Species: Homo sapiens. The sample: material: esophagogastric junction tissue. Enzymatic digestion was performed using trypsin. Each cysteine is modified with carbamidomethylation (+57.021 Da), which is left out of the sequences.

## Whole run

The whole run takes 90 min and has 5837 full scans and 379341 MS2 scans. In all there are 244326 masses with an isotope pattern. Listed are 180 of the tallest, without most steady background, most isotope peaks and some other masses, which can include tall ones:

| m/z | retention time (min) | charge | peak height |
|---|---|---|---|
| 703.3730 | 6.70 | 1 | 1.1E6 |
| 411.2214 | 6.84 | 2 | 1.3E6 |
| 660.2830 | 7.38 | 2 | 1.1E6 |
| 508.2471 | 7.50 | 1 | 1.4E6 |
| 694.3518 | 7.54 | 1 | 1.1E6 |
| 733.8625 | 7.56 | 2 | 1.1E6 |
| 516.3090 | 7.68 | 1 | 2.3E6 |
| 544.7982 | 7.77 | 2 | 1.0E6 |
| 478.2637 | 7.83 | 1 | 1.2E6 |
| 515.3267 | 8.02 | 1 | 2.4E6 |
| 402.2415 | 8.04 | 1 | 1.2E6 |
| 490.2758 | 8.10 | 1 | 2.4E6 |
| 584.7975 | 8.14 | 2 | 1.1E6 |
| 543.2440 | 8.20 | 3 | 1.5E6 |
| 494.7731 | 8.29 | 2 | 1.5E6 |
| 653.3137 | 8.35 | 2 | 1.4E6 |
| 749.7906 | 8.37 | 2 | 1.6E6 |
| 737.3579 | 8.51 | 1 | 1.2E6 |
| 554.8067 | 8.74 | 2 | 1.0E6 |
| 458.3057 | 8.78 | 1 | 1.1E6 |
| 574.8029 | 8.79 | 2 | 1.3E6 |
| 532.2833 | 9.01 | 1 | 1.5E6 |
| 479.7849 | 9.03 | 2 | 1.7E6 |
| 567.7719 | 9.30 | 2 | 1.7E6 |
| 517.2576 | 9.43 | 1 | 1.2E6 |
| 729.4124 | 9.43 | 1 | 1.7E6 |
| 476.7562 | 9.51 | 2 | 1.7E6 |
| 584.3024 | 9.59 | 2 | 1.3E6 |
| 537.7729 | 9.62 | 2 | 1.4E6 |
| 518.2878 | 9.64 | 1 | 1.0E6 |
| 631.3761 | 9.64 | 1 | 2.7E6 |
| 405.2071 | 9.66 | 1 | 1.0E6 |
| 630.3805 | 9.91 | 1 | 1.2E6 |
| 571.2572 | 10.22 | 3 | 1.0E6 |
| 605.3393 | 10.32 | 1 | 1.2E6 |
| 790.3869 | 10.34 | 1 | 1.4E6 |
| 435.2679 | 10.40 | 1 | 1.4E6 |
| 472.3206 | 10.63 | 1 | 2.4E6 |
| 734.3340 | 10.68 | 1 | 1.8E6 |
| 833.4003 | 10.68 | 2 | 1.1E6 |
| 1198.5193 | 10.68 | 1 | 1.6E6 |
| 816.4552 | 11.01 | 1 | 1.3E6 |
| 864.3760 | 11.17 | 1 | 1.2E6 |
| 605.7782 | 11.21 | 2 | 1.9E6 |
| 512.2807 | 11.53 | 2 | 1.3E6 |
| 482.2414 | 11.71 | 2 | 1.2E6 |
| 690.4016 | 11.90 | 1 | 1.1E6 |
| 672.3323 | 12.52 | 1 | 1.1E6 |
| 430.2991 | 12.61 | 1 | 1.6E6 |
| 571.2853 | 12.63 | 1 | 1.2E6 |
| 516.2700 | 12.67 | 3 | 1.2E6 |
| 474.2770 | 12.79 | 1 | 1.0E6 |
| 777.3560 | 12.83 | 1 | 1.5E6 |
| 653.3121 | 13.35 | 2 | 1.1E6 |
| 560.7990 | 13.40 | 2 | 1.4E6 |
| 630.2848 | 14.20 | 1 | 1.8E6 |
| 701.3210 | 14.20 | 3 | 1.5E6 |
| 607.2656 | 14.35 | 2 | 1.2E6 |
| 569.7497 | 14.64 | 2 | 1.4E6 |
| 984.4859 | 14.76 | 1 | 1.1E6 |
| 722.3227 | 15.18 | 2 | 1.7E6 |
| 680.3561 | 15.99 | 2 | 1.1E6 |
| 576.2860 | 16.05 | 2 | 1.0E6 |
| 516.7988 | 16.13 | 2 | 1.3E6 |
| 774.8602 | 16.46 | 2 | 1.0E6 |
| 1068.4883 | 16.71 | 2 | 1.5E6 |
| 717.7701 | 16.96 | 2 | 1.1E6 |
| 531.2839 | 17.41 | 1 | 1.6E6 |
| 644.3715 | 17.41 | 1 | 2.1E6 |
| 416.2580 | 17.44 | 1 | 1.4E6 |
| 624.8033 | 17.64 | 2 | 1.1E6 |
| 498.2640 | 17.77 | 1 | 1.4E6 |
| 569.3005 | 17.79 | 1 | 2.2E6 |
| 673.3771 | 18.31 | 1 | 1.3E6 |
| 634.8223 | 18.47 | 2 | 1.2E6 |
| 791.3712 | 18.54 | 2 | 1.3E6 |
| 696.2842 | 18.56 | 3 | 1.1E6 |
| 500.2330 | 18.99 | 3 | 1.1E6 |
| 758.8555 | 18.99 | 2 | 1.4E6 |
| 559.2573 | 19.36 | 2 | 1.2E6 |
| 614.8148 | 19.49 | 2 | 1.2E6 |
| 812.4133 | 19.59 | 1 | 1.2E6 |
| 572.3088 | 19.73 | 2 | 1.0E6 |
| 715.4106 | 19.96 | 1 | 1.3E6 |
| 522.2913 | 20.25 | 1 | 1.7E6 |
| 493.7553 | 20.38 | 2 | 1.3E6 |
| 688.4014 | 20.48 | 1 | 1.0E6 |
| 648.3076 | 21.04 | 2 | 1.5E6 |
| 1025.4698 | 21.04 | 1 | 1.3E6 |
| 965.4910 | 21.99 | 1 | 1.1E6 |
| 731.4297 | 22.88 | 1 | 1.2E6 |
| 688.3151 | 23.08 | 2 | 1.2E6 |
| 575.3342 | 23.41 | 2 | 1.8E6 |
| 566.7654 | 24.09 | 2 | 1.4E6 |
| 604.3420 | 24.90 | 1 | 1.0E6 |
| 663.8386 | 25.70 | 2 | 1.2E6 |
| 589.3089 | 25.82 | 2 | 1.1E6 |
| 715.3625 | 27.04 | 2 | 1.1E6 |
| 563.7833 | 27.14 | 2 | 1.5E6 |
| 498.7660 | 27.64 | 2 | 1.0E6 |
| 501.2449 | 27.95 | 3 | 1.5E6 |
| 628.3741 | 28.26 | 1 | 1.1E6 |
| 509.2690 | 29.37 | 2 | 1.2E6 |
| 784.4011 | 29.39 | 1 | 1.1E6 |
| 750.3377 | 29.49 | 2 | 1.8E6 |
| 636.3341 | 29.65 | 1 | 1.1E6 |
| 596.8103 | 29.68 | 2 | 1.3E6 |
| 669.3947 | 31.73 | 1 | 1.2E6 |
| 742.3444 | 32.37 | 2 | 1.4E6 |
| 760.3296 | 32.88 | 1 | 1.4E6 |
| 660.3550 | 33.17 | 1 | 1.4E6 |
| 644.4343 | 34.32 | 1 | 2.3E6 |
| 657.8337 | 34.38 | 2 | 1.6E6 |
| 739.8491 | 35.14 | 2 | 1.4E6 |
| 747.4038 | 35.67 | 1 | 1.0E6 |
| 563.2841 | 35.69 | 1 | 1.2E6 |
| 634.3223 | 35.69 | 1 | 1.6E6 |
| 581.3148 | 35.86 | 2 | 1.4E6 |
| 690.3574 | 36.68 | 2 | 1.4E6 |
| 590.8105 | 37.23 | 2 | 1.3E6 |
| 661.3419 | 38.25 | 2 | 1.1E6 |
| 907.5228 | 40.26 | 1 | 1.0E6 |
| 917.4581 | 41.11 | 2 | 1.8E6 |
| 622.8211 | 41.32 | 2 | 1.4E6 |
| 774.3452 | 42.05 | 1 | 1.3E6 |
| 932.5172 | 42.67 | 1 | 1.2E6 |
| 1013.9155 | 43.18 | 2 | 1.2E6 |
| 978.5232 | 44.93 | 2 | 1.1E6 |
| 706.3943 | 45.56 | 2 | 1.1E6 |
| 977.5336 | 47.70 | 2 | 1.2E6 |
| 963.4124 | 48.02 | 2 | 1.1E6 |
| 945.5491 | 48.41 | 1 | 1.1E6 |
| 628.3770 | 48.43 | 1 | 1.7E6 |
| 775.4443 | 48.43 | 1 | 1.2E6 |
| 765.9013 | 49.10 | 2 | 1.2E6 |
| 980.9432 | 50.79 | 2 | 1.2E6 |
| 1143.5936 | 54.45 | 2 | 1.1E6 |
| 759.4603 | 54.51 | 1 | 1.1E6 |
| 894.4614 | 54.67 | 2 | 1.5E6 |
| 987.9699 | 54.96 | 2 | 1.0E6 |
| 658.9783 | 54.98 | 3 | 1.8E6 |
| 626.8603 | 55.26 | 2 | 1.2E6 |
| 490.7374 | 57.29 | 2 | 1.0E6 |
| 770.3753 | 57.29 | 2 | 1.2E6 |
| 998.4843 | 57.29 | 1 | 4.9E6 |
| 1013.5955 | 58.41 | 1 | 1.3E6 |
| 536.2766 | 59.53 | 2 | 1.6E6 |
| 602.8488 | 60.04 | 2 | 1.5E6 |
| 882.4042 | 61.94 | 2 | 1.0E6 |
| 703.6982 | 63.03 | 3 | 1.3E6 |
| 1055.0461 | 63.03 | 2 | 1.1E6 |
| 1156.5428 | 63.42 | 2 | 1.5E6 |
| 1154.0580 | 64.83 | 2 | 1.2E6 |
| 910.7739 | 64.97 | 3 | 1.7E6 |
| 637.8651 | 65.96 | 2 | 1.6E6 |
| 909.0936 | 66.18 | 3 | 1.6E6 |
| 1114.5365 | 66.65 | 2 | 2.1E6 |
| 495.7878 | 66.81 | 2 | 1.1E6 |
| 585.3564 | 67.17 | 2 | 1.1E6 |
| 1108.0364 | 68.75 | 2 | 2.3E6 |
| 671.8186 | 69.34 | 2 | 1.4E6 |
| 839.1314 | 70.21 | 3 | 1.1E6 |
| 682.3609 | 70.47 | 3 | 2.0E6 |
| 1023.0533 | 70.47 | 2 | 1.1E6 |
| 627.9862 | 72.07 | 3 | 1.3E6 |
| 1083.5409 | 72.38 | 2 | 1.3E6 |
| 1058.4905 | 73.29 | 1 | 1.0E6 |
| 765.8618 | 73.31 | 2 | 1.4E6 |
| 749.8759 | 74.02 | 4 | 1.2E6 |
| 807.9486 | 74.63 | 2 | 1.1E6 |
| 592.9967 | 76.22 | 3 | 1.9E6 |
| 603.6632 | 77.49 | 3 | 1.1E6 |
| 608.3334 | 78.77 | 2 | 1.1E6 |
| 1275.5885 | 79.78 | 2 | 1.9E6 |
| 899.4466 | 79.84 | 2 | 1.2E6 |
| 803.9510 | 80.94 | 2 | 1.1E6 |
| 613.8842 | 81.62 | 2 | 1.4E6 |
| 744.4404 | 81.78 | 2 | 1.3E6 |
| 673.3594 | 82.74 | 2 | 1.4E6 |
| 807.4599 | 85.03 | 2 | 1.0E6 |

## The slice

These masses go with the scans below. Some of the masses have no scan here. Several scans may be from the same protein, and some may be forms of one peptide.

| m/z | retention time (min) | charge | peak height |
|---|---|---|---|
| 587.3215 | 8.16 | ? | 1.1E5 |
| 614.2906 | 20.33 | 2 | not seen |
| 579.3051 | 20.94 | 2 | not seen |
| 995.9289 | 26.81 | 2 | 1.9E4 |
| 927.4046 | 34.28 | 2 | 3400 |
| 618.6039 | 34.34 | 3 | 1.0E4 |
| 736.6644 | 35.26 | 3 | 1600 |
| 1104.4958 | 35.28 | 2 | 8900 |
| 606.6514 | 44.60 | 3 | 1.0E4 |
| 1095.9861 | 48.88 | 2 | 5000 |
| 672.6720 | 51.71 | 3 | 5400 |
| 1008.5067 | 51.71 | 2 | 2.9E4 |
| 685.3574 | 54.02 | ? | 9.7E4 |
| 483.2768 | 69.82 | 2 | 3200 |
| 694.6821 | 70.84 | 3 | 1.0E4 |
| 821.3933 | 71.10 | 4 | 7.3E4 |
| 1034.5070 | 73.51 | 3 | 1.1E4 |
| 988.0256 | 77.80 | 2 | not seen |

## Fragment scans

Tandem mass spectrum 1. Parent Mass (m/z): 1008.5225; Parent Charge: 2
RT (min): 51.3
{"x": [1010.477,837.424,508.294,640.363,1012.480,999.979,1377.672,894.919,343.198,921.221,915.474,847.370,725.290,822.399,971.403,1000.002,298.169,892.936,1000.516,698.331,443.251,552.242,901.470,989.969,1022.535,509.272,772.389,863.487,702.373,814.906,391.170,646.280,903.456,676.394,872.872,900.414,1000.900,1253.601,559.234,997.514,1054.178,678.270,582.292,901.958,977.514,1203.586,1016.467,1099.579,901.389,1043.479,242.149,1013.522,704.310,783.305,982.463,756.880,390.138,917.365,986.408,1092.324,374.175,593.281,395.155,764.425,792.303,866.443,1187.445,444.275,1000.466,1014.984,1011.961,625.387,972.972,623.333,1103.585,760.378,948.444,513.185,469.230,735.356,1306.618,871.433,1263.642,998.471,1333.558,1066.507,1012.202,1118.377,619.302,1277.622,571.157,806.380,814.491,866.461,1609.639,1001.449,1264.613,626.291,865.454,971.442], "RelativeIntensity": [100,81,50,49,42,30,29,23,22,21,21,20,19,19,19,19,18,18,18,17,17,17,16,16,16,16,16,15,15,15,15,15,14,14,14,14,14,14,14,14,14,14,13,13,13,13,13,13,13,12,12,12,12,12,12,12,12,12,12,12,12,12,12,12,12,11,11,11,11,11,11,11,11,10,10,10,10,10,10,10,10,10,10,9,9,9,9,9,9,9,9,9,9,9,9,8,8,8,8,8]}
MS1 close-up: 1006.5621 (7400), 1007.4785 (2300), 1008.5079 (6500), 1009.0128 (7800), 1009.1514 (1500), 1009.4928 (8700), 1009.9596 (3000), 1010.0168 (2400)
Annotated peaks:
y4	508.294
y5 +D	623.333
y7 +EL	865.454
y15++	837.424
y16++ +Q	901.470
b3 +TLQ	343.198
b6 +PSL	640.363
b8 +PE	866.461
y16-NH3++	892.936
b5-H2O	509.272
parent-NH3++	1000.002
Candidates:
#1 TLQPSLPEEGVELDPHVR (0.90)
Source protein: Dedicator of cytokinesis protein 8 (DOCK8, Q8NF50)

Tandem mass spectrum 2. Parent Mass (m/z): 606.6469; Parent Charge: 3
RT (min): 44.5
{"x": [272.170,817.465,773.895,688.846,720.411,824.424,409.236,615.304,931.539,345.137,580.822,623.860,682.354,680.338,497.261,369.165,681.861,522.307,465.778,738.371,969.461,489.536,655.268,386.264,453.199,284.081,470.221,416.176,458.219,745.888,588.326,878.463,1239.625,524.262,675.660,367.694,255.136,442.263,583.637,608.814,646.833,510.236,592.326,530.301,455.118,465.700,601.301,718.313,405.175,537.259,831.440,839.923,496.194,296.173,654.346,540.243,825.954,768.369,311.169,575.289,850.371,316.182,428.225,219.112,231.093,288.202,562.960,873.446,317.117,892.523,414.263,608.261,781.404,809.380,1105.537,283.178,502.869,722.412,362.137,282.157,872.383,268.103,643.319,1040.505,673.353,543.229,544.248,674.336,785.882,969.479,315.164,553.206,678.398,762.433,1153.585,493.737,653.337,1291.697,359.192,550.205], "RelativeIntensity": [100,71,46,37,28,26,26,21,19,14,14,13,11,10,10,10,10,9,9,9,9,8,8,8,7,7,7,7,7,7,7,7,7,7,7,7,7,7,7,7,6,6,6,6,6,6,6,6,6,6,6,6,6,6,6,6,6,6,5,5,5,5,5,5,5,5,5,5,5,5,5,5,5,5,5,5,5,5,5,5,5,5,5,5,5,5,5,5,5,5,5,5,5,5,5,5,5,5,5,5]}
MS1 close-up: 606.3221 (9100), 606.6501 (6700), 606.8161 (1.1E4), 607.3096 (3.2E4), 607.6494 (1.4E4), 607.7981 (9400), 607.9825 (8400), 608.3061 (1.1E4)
Annotated peaks:
y2 +PR	272.170
y5 +DLD	615.304
y11	1239.625
y12++ +H	688.846
y15++ +SAI	824.424
b5	442.263
b9	892.523
b15++	773.895
y12-NH3++	680.338
b4-H2O	311.169
Candidates:
#1 AVSAIHSLLSSHDLDPR (0.90)
Source protein: Dedicator of cytokinesis protein 8 (DOCK8, Q8NF50)
Probably co-isolated: AASDIAMTELPPTHPIR [z=3] - y2 288.202, b4 345.137, b5 458.219, y6 720.411, y7 817.465

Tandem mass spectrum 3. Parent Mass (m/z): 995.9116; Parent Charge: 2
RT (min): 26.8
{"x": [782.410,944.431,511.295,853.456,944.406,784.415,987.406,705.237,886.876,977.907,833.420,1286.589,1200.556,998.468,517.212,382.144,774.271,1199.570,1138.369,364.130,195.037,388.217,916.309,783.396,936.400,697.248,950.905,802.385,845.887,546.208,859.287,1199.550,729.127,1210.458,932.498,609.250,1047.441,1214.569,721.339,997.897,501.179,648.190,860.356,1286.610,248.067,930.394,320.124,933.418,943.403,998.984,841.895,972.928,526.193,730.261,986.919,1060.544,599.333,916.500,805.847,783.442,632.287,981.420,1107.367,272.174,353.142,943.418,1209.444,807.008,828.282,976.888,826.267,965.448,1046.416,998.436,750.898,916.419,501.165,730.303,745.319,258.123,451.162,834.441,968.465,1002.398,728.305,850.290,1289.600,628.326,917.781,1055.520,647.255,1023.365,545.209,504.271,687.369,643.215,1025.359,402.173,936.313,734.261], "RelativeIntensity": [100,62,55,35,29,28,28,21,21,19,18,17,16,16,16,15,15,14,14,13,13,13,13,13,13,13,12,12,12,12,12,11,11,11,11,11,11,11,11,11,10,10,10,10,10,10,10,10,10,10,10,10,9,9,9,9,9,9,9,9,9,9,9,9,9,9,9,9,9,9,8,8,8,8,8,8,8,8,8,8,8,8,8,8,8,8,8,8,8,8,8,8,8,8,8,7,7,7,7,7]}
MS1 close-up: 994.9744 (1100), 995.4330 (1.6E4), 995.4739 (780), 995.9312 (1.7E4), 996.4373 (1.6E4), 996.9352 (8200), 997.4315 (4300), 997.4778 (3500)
Annotated peaks:
y2 +PR	272.174
y5 +PAA	511.295
y8 +PSS	782.410
y9 +A	853.456
y10 +D	968.465
y11 +S	1055.520
y13 +GS	1199.570
y14 +S	1286.589
y17++ +YYC	886.876
y18++ +S	930.394
b3 +MSY	382.144
b4 +Y	545.209
b5 +C	705.237
b8 +SGS	936.313
b9 +S	1023.365
b10 +D	1138.369
b3-H2O	364.130
b6-H2O	774.271
a4	517.212
parent-H2O++	986.919
parent-NH3++	987.406
Candidates:
#1 MSYYCSGSSDAPSSPAAPR (0.99)
Source protein: Dedicator of cytokinesis protein 8 (DOCK8, Q8NF50)

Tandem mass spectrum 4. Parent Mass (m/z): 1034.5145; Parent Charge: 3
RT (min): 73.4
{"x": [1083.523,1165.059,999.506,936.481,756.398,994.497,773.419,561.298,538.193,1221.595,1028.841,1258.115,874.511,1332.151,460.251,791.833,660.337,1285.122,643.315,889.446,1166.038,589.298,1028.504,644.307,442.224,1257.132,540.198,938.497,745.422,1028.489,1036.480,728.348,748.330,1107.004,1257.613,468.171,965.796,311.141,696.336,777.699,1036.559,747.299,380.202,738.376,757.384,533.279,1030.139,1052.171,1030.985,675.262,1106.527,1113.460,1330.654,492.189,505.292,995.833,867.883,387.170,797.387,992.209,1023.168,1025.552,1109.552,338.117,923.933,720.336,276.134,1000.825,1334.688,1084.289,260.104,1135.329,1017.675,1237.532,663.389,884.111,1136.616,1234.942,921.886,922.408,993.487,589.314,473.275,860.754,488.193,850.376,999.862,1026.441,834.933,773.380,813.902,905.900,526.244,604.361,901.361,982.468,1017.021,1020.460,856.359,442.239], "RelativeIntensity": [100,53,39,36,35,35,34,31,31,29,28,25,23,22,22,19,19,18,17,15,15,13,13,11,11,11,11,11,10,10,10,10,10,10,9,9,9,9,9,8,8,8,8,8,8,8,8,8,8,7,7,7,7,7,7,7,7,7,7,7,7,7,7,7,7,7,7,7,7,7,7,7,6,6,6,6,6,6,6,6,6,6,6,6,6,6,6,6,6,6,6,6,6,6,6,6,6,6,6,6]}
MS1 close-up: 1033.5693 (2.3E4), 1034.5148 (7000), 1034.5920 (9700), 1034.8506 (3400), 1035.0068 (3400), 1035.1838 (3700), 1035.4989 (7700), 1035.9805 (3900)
Annotated peaks:
y19++	1083.523
y20++ +Y	1165.059
y21++ +L	1221.595
y22++ +A	1257.132
y23++ +F	1330.654
b4	442.224
b5 +F	589.298
b6 +A	660.337
b7 +L	773.419
b8 +Y	936.481
b12	1334.688
b23++	1285.122
y3-NH3	387.170
y17-H2O++	982.468
b6-NH3	643.315
b7-NH3	756.398
a7	745.422
parent-H2O+++	1028.504
parent-NH3+++	1028.841
Candidates:
#1 QAELFALYPSVDEEDAVEIRPVPECPK (0.90)
Source protein: Dedicator of cytokinesis protein 8 (DOCK8, Q8NF50)

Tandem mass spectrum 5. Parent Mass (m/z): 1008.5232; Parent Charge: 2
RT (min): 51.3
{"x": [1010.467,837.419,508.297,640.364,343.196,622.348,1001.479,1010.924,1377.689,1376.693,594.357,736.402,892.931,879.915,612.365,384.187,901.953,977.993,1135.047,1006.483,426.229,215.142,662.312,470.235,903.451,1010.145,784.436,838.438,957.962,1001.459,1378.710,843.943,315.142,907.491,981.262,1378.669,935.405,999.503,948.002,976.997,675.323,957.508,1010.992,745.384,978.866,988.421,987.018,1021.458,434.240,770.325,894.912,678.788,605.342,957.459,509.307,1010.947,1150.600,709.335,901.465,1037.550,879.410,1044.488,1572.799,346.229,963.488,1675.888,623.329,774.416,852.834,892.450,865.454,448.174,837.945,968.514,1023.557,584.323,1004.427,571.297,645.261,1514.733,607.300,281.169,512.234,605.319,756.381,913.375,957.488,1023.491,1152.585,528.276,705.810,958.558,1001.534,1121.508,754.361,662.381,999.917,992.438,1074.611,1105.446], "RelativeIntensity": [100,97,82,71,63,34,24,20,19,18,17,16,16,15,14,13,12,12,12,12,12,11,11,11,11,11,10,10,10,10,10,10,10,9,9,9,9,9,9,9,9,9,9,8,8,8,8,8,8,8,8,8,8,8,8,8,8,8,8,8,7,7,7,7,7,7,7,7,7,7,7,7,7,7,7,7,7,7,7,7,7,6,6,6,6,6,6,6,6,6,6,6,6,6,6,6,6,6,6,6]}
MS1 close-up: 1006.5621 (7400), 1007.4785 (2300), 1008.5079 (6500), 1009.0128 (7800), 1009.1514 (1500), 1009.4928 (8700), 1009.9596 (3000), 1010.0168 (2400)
The same precursor as scan 1 and at about the same time. Shared peaks include scan 1's b3, b6, y4, y5, y7, y15++ and y16++.
Annotated peaks:
y4	508.297
y5 +D	623.329
y6 +L	736.402
y7 +E	865.454
y10 +EGV	1150.600
y12 +PE	1376.693
y13++ +L	745.384
y15++ +PS	837.419
y16++ +Q	901.465
b2 +TL	215.142
b3 +Q	343.196
b6 +PSL	640.364
y5-H2O	605.319
y16-H2O++	892.450
y16-NH3++	892.931
b6-H2O	622.348
parent-H2O++	999.503
internal-PEEGV	512.234
y12 M+1	1377.689
Candidates:
#1 TLQPSLPEEGVELDPHVR (0.99)
Source protein: Dedicator of cytokinesis protein 8 (DOCK8, Q8NF50)

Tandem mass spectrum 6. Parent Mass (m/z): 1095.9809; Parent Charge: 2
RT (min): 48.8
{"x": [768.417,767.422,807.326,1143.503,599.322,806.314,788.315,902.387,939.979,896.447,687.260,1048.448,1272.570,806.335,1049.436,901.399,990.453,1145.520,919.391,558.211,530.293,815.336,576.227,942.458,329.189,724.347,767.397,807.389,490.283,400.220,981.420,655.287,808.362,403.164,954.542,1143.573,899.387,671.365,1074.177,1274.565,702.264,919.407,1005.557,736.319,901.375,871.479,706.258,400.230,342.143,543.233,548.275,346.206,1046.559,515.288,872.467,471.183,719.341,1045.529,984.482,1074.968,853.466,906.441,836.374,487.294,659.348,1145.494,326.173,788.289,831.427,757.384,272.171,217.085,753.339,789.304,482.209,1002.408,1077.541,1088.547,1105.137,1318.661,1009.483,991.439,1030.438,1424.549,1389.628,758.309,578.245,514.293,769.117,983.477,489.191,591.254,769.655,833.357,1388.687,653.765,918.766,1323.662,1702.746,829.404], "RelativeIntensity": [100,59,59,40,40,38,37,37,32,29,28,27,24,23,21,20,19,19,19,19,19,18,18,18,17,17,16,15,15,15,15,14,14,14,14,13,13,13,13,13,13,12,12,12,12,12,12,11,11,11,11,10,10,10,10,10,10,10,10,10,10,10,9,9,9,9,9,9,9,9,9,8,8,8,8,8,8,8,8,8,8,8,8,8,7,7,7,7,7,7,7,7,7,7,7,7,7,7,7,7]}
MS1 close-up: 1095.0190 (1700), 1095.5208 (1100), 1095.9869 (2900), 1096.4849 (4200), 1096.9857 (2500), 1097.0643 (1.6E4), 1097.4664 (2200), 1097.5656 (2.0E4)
Annotated peaks:
y2 +PR	272.171
y3 +G	329.189
y4 +A	400.230
y6 +AQ	599.322
y8 +PA	767.422
y9 +E	896.447
y10 +S	983.477
y11 +C	1143.503
y12 +E	1272.570
y15++ +ETL	808.362
y16 +S	1702.746
b4	489.191
b5 +S	576.227
b7 +ET	806.314
b8 +L	919.407
b9 +E	1048.448
b12 +CSE	1424.549
y18-NH3++	981.420
b3-H2O	342.143
b4-H2O	471.183
b5-H2O	558.211
b6-H2O	687.260
b7-H2O	788.315
b7-NH3	789.304
b8-H2O	901.399
b8-NH3	902.387
b9-H2O	1030.438
internal-LEC	403.164
Candidates:
#1 [Gln->pyro-Glu]-QTFESETLECSEPAAQAGPR (0.99)
Source protein: Dedicator of cytokinesis protein 8 (DOCK8, Q8NF50)

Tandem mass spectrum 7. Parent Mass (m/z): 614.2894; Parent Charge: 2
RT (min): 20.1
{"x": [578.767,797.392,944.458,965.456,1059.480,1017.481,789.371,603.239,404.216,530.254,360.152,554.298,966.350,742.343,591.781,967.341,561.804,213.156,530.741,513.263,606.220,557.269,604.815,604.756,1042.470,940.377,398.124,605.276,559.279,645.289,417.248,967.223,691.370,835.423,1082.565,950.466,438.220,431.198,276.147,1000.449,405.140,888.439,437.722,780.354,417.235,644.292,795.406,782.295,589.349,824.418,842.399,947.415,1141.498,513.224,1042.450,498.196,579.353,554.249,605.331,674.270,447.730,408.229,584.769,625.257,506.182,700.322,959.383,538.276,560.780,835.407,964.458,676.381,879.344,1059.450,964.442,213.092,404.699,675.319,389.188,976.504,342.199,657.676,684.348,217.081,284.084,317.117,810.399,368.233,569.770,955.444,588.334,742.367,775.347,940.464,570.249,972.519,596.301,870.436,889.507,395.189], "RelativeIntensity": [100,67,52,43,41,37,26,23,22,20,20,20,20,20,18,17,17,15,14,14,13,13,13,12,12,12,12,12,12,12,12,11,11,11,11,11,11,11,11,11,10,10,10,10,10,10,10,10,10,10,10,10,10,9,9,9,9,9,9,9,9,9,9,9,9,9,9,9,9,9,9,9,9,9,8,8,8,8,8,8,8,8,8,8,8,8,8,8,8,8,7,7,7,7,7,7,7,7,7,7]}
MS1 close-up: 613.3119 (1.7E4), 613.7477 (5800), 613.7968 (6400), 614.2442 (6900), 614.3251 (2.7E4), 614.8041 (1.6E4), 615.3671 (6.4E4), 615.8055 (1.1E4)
Annotated peaks:
y4	554.298
y6 +NE	797.392
y7 +F	944.458
y8 +D	1059.480
y8++	530.254
y9++ +P	578.767
b4	431.198
b6 +NE	674.270
b8 +EH	940.377
y3-NH3	408.229
y6-NH3	780.354
y8-NH3	1042.450
y9-H2O++	569.770
y9-NH3++	570.249
parent-H2O++	605.276
internal-PDF	360.152
internal-PDFNE	603.239
Candidates:
#1 APDFNEEHLR (0.99)
Source protein: Dedicator of cytokinesis protein 8 (DOCK8, Q8NF50)

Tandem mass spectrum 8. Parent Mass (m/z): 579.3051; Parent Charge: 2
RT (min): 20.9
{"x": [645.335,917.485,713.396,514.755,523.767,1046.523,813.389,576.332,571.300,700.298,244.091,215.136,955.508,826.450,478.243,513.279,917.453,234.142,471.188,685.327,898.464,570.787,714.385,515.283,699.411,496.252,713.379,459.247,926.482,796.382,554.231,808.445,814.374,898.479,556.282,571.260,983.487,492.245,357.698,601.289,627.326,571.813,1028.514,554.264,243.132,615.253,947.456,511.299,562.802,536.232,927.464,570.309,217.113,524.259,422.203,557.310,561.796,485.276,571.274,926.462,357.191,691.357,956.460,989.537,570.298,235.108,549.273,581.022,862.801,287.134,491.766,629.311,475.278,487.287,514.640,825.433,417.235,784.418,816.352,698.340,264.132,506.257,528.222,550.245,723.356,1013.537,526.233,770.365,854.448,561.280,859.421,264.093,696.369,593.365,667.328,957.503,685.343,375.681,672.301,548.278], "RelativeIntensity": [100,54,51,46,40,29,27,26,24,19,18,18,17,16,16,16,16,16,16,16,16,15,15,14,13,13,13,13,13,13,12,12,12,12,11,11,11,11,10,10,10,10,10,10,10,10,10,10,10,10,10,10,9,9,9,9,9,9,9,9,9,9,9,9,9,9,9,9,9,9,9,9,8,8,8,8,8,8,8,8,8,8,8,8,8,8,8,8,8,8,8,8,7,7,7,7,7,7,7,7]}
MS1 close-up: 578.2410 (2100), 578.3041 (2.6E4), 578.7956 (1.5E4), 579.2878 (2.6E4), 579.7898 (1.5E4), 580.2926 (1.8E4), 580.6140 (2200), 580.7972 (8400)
Annotated peaks:
y3 +IER	417.235
y4 +M	548.278
y5 +P	645.335
b2 +EN	244.091
b4 +LR	513.279
b7 +PMI	854.448
b8 +E	983.487
b8++	492.245
y2-NH3	287.134
y5-H2O	627.326
y6-NH3	784.418
b4-NH3	496.252
b6-H2O	723.356
a4	485.276
a7	826.450
parent-H2O++	570.298
parent-NH3++	570.787
Candidates:
#1 ENLRPMIER (0.95)
Source protein: Dedicator of cytokinesis protein 8 (DOCK8, Q8NF50)

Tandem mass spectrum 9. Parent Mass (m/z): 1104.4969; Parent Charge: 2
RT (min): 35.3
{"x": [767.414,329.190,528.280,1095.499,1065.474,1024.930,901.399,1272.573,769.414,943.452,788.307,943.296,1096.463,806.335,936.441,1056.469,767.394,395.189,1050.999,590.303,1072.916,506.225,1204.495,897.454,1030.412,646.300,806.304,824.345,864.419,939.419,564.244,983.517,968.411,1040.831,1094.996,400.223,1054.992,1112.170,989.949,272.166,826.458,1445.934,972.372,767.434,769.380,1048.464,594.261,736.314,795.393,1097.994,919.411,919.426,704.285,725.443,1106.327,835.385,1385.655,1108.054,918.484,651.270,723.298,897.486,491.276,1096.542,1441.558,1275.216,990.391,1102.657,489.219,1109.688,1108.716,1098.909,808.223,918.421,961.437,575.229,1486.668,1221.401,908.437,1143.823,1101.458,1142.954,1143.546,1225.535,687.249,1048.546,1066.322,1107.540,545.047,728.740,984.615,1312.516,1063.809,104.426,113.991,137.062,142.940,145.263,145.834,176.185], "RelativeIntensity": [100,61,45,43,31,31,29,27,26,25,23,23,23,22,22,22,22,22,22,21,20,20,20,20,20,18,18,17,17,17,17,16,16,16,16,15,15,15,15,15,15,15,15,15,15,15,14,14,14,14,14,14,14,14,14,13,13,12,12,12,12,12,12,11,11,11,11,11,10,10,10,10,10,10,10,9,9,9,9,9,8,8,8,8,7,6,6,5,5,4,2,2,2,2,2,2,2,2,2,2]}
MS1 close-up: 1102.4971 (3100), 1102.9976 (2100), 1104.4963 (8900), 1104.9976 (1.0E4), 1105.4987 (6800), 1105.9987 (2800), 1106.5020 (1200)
Relative to scan 6, this peptide measures about 17.03 Da heavier. The peaks in common include scan 6's y3, y4, y8 and y12. Shifted by that mass: scan 6's b4 to 506.225, b8 to 936.441, b9 to 1065.474, b12 to 1441.558.
Annotated peaks:
y3 +GPR	329.190
y4 +A	400.223
y5 +Q	528.280
y8 +PAA	767.414
y12	1272.573
y13 +L	1385.655
y14 +T	1486.668
y18++	989.949
b4	506.225
b8	936.441
b9 +E	1065.474
b11 +CS	1312.516
b12 +E	1441.558
b6-H2O	704.285
b7-NH3	806.335
b8-H2O	918.421
b8-NH3	919.411
b9-NH3	1048.464
a8	908.437
parent-H2O++	1095.499
Candidates:
#1 QTFESETLECSEPAAQAGPR (0.99)
Source protein: Dedicator of cytokinesis protein 8 (DOCK8, Q8NF50)

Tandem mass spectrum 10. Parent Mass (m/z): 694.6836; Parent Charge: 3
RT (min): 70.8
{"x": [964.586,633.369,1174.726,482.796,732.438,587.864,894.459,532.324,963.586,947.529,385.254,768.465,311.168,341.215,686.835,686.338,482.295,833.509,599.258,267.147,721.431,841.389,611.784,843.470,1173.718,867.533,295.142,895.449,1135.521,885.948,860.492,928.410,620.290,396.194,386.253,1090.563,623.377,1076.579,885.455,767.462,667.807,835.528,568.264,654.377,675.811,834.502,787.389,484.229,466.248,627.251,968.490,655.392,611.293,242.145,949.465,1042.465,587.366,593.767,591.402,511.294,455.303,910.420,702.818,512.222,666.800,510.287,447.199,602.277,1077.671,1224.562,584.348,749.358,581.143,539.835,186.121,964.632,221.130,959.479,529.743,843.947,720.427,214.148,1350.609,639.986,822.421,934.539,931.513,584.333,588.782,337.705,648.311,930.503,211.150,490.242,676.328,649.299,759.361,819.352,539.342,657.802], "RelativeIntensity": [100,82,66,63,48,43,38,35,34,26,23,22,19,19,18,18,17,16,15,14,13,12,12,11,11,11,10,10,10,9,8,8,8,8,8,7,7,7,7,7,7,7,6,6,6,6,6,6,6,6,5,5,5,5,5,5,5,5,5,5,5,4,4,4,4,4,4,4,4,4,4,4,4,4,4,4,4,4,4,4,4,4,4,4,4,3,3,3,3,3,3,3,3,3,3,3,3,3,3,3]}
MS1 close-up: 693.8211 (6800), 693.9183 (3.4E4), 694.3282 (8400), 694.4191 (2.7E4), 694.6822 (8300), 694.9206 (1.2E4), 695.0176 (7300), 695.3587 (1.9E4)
Annotated peaks:
y3 +PIR	385.254
y4 +F	532.324
y5 +T	633.369
y6 +V	732.438
y7 +Q	860.492
y8 +S	947.529
y9 +E	1076.579
y13++	787.389
y15++ +TL	894.459
b2 +FF	295.142
b3 +T	396.194
b7++	447.199
b9 +LE	1135.521
b9++	568.264
b10++ +S	611.784
b11 +Q	1350.609
b11++	675.811
y7-NH3	843.470
y8-NH3	930.503
y15-H2O++	885.455
y15-NH3++	885.948
y16-NH3++	959.479
b11-H2O++	666.800
a2	267.147
y8-NH3 M+1	931.513
Candidates:
#1 FFTLCHSLESQVTFPIR (0.99)
Source protein: Dedicator of cytokinesis protein 8 (DOCK8, Q8NF50)
Probably co-isolated: NVPLPVIAELPPK [z=2] - b3 311.168, y3 341.215, y6 654.377, y7 767.462, y9 963.586, y11 1173.718

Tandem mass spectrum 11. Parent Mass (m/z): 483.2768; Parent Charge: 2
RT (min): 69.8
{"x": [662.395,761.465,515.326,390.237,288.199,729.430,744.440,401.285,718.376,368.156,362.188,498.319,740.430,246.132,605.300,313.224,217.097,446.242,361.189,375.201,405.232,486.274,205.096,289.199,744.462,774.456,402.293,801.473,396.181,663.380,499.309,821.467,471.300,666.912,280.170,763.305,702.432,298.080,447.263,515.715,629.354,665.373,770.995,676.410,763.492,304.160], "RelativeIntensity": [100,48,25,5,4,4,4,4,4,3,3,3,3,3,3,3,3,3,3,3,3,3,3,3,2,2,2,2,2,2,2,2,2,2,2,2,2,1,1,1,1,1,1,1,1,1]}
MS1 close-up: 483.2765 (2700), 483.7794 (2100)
Annotated peaks:
y2 +IR	288.199
y3 +L	401.285
y4 +N	515.326
y5 +F	662.395
y6 +V	761.465
b2 +GF	205.096
b3 +V	304.160
y6-NH3	744.440
internal-FNL	375.201
Candidates:
#1 GFVFNLIR (0.99)
Source protein: Dedicator of cytokinesis protein 8 (DOCK8, Q8NF50)

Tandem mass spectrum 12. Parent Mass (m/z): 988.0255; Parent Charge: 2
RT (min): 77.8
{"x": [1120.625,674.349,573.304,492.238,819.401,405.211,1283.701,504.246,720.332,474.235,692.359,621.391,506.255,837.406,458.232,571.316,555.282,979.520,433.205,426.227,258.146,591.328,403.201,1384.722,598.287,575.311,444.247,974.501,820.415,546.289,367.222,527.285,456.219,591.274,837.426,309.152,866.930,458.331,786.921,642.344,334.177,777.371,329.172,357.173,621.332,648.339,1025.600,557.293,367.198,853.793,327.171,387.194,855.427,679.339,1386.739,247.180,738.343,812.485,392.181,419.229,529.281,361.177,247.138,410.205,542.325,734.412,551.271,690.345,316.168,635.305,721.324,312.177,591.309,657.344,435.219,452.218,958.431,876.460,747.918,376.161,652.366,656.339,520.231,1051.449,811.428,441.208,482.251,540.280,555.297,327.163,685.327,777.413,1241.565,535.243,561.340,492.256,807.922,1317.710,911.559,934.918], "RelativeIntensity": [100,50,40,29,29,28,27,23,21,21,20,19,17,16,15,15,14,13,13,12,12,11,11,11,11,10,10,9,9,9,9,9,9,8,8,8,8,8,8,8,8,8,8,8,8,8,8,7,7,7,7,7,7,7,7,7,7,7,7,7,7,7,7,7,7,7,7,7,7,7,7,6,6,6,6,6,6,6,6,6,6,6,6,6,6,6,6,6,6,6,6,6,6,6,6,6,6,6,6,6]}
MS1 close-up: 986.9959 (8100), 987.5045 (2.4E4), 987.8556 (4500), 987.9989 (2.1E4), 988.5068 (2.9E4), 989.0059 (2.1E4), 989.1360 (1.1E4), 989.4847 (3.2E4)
Annotated peaks:
y4	458.331
y5 +Y	621.391
y10	1120.625
y11 +Y	1283.701
y11++	642.344
y12 +T	1384.722
b3 +SAV	258.146
b4 +F	405.211
b5 +S	492.238
b6 +V	591.309
b7 +T	692.359
b8 +Y	855.427
b12	1241.565
y14-NH3++	777.413
b5-H2O	474.235
b6-H2O	573.304
b7-H2O	674.349
b8-H2O	837.406
parent-NH3++	979.520
internal-VFS	334.177
internal-DIY	392.181
internal-FSVT	435.219
Candidates:
#1 SAVFSVTYPSSDIYLVVK (0.99)
Source protein: Dedicator of cytokinesis protein 8 (DOCK8, Q8NF50)

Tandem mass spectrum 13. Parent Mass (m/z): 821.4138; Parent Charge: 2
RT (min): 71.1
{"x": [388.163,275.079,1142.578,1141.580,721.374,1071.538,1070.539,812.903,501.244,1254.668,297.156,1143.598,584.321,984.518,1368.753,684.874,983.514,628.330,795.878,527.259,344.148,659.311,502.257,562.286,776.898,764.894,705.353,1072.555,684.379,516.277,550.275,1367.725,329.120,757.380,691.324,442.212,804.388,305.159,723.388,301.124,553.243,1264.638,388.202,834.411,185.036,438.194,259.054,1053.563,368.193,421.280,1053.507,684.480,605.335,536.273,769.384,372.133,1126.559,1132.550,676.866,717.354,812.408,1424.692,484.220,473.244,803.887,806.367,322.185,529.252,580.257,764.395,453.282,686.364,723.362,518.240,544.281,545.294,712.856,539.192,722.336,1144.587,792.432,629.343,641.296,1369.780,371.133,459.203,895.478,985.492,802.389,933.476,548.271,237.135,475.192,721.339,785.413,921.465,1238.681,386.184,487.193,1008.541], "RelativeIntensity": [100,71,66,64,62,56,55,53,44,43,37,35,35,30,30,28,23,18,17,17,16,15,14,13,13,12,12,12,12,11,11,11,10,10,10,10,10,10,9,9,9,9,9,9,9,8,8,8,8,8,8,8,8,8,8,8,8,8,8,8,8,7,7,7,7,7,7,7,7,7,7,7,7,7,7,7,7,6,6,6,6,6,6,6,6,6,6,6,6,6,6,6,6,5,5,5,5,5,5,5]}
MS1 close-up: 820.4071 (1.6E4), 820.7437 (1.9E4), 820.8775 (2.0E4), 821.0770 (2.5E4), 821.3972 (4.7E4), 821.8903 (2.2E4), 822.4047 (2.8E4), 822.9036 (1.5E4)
Annotated peaks:
y2 +FR	322.185
y4 +YV	584.321
y5 +H	721.374
y7 +YV	983.514
y8 +S	1070.539
y9 +A	1141.580
y10 +L	1254.668
y11 +L	1367.725
y11++	684.379
y12++ +C	764.395
b2 +NC	275.079
b3 +L	388.163
b4 +L	501.244
b6 +AS	659.311
b8 +YV	921.465
y2-NH3	305.159
y8-NH3	1053.507
y8-NH3++	527.259
y9-H2O++	562.286
b3-NH3	371.133
b4-NH3	484.220
b6-H2O	641.296
parent-H2O++	812.408
parent-NH3++	812.903
internal-VH	237.135
y12++ M+1	764.894
y8 M+1	1071.538
y9 M+1	1142.578
Candidates:
#1 NCLLASYVHYVFR (0.99)
Source protein: Dedicator of cytokinesis protein 8 (DOCK8, Q8NF50)

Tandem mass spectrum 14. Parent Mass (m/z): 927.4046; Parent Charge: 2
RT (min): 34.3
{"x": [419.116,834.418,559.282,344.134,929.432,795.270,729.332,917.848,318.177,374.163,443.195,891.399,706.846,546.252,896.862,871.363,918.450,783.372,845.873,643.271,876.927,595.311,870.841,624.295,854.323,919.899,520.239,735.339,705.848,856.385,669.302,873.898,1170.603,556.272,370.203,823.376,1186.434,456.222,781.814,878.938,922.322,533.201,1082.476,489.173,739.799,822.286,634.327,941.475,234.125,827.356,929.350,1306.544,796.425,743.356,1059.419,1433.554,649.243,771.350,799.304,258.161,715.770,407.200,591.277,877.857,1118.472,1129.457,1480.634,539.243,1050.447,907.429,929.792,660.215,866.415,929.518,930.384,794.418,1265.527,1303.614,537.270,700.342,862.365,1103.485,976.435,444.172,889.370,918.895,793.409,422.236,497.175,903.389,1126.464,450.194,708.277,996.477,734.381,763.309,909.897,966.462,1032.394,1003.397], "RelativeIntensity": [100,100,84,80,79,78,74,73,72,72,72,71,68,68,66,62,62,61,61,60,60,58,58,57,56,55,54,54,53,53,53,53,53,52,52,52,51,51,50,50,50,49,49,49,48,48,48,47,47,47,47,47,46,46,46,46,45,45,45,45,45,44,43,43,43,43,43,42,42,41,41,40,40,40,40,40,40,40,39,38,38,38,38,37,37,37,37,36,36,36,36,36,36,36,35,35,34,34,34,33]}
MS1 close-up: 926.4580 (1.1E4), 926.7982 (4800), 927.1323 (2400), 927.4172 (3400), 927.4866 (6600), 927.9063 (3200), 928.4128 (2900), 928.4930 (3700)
Annotated peaks:
y3 +QFK	422.236
y4 +D	537.270
y5 +S	624.295
y8 +DLN	966.462
y9 +C	1126.464
y13++	827.356
b5	591.277
b8 +HCD	1003.397
y4-NH3	520.239
y14-NH3++	862.365
b12-NH3++	708.277
parent-NH3++	918.895
Candidates:
#1 ISENFHCDLNSDQFK (0.90)
Source protein: Dedicator of cytokinesis protein 8 (DOCK8, Q8NF50)

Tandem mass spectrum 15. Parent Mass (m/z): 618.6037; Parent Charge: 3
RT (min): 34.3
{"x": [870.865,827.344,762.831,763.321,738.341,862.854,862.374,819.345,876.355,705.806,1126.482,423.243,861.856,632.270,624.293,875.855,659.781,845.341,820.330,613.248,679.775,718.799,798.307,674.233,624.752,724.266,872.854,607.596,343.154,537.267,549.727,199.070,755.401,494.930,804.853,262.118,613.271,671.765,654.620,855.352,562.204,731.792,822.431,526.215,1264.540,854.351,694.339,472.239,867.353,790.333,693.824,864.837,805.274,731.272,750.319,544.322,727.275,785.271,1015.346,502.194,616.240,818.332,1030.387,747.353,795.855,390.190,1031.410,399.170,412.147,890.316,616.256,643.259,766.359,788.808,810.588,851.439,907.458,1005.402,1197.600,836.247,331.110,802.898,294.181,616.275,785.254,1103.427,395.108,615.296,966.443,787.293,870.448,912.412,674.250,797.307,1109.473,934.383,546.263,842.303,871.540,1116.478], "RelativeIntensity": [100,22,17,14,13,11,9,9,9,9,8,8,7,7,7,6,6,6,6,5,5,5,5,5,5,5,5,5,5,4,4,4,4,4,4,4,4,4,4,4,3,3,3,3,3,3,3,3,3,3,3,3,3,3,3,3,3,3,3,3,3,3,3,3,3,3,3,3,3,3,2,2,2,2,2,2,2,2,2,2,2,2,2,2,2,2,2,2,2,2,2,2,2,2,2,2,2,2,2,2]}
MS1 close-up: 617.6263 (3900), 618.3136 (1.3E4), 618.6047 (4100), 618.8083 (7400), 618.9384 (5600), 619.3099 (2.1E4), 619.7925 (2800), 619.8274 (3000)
The same neutral mass as scan 14, in a different charge state and at about the same time. Recurring here: scan 14's y4, y5, y8, y9 and y13++.
Annotated peaks:
y2 +FK	294.181
y4 +DQ	537.267
y5 +S	624.293
y6 +N	738.341
y7 +L	851.439
y8 +D	966.443
y9 +C	1126.482
y10++ +H	632.270
y11++ +F	705.806
y12++ +N	762.831
y13++ +E	827.344
y14++ +S	870.865
b8++	502.194
b9 +L	1116.478
b14++	854.351
y9-NH3	1109.473
y13-H2O++	818.332
y14-H2O++	861.856
b9-H2O++	549.727
b14-H2O++	845.341
internal-NF	262.118
Candidates:
#1 ISENFHCDLNSDQFK (0.99)
Source protein: Dedicator of cytokinesis protein 8 (DOCK8, Q8NF50)

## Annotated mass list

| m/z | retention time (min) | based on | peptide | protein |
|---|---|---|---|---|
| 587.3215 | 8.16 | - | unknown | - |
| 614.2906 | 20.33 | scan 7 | APDFNEEHLR | DOCK8 |
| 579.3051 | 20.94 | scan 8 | ENLRPMIER | DOCK8 |
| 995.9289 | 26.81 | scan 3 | MSYYCSGSSDAPSSPAAPR | DOCK8 |
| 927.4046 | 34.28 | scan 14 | ISENFHCDLNSDQFK | DOCK8 |
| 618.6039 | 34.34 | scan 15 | ISENFHCDLNSDQFK | DOCK8 |
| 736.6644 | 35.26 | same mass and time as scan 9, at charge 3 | QTFESETLECSEPAAQAGPR | DOCK8 |
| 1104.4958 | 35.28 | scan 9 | QTFESETLECSEPAAQAGPR | DOCK8 |
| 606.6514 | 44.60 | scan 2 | AVSAIHSLLSSHDLDPR | DOCK8 |
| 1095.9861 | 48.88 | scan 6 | [Gln->pyro-Glu]-QTFESETLECSEPAAQAGPR | DOCK8 |
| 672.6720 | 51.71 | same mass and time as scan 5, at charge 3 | TLQPSLPEEGVELDPHVR | DOCK8 |
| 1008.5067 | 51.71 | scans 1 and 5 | TLQPSLPEEGVELDPHVR | DOCK8 |
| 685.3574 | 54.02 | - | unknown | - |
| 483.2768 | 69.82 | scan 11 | GFVFNLIR | DOCK8 |
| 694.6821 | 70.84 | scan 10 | FFTLCHSLESQVTFPIR | DOCK8 |
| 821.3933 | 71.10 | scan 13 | NCLLASYVHYVFR | DOCK8 |
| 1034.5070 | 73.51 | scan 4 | QAELFALYPSVDEEDAVEIRPVPECPK | DOCK8 |
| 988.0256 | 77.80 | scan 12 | SAVFSVTYPSSDIYLVVK | DOCK8 |

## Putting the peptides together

- Scans 1, 2, 3, 4, 5, 6, 7, 8, 9, 10, 11, 12, 13, 14 and 15: 12 peptides of Dedicator of cytokinesis protein 8 (DOCK8, Q8NF50). These scans cover residues 102-119, 161-180, 235-261, 299-313, 331-348, 742-758, 845-857, 935-953, 1066-1073, 1185-1201, 1562-1571 and 2055-2063 of its 2099 residues.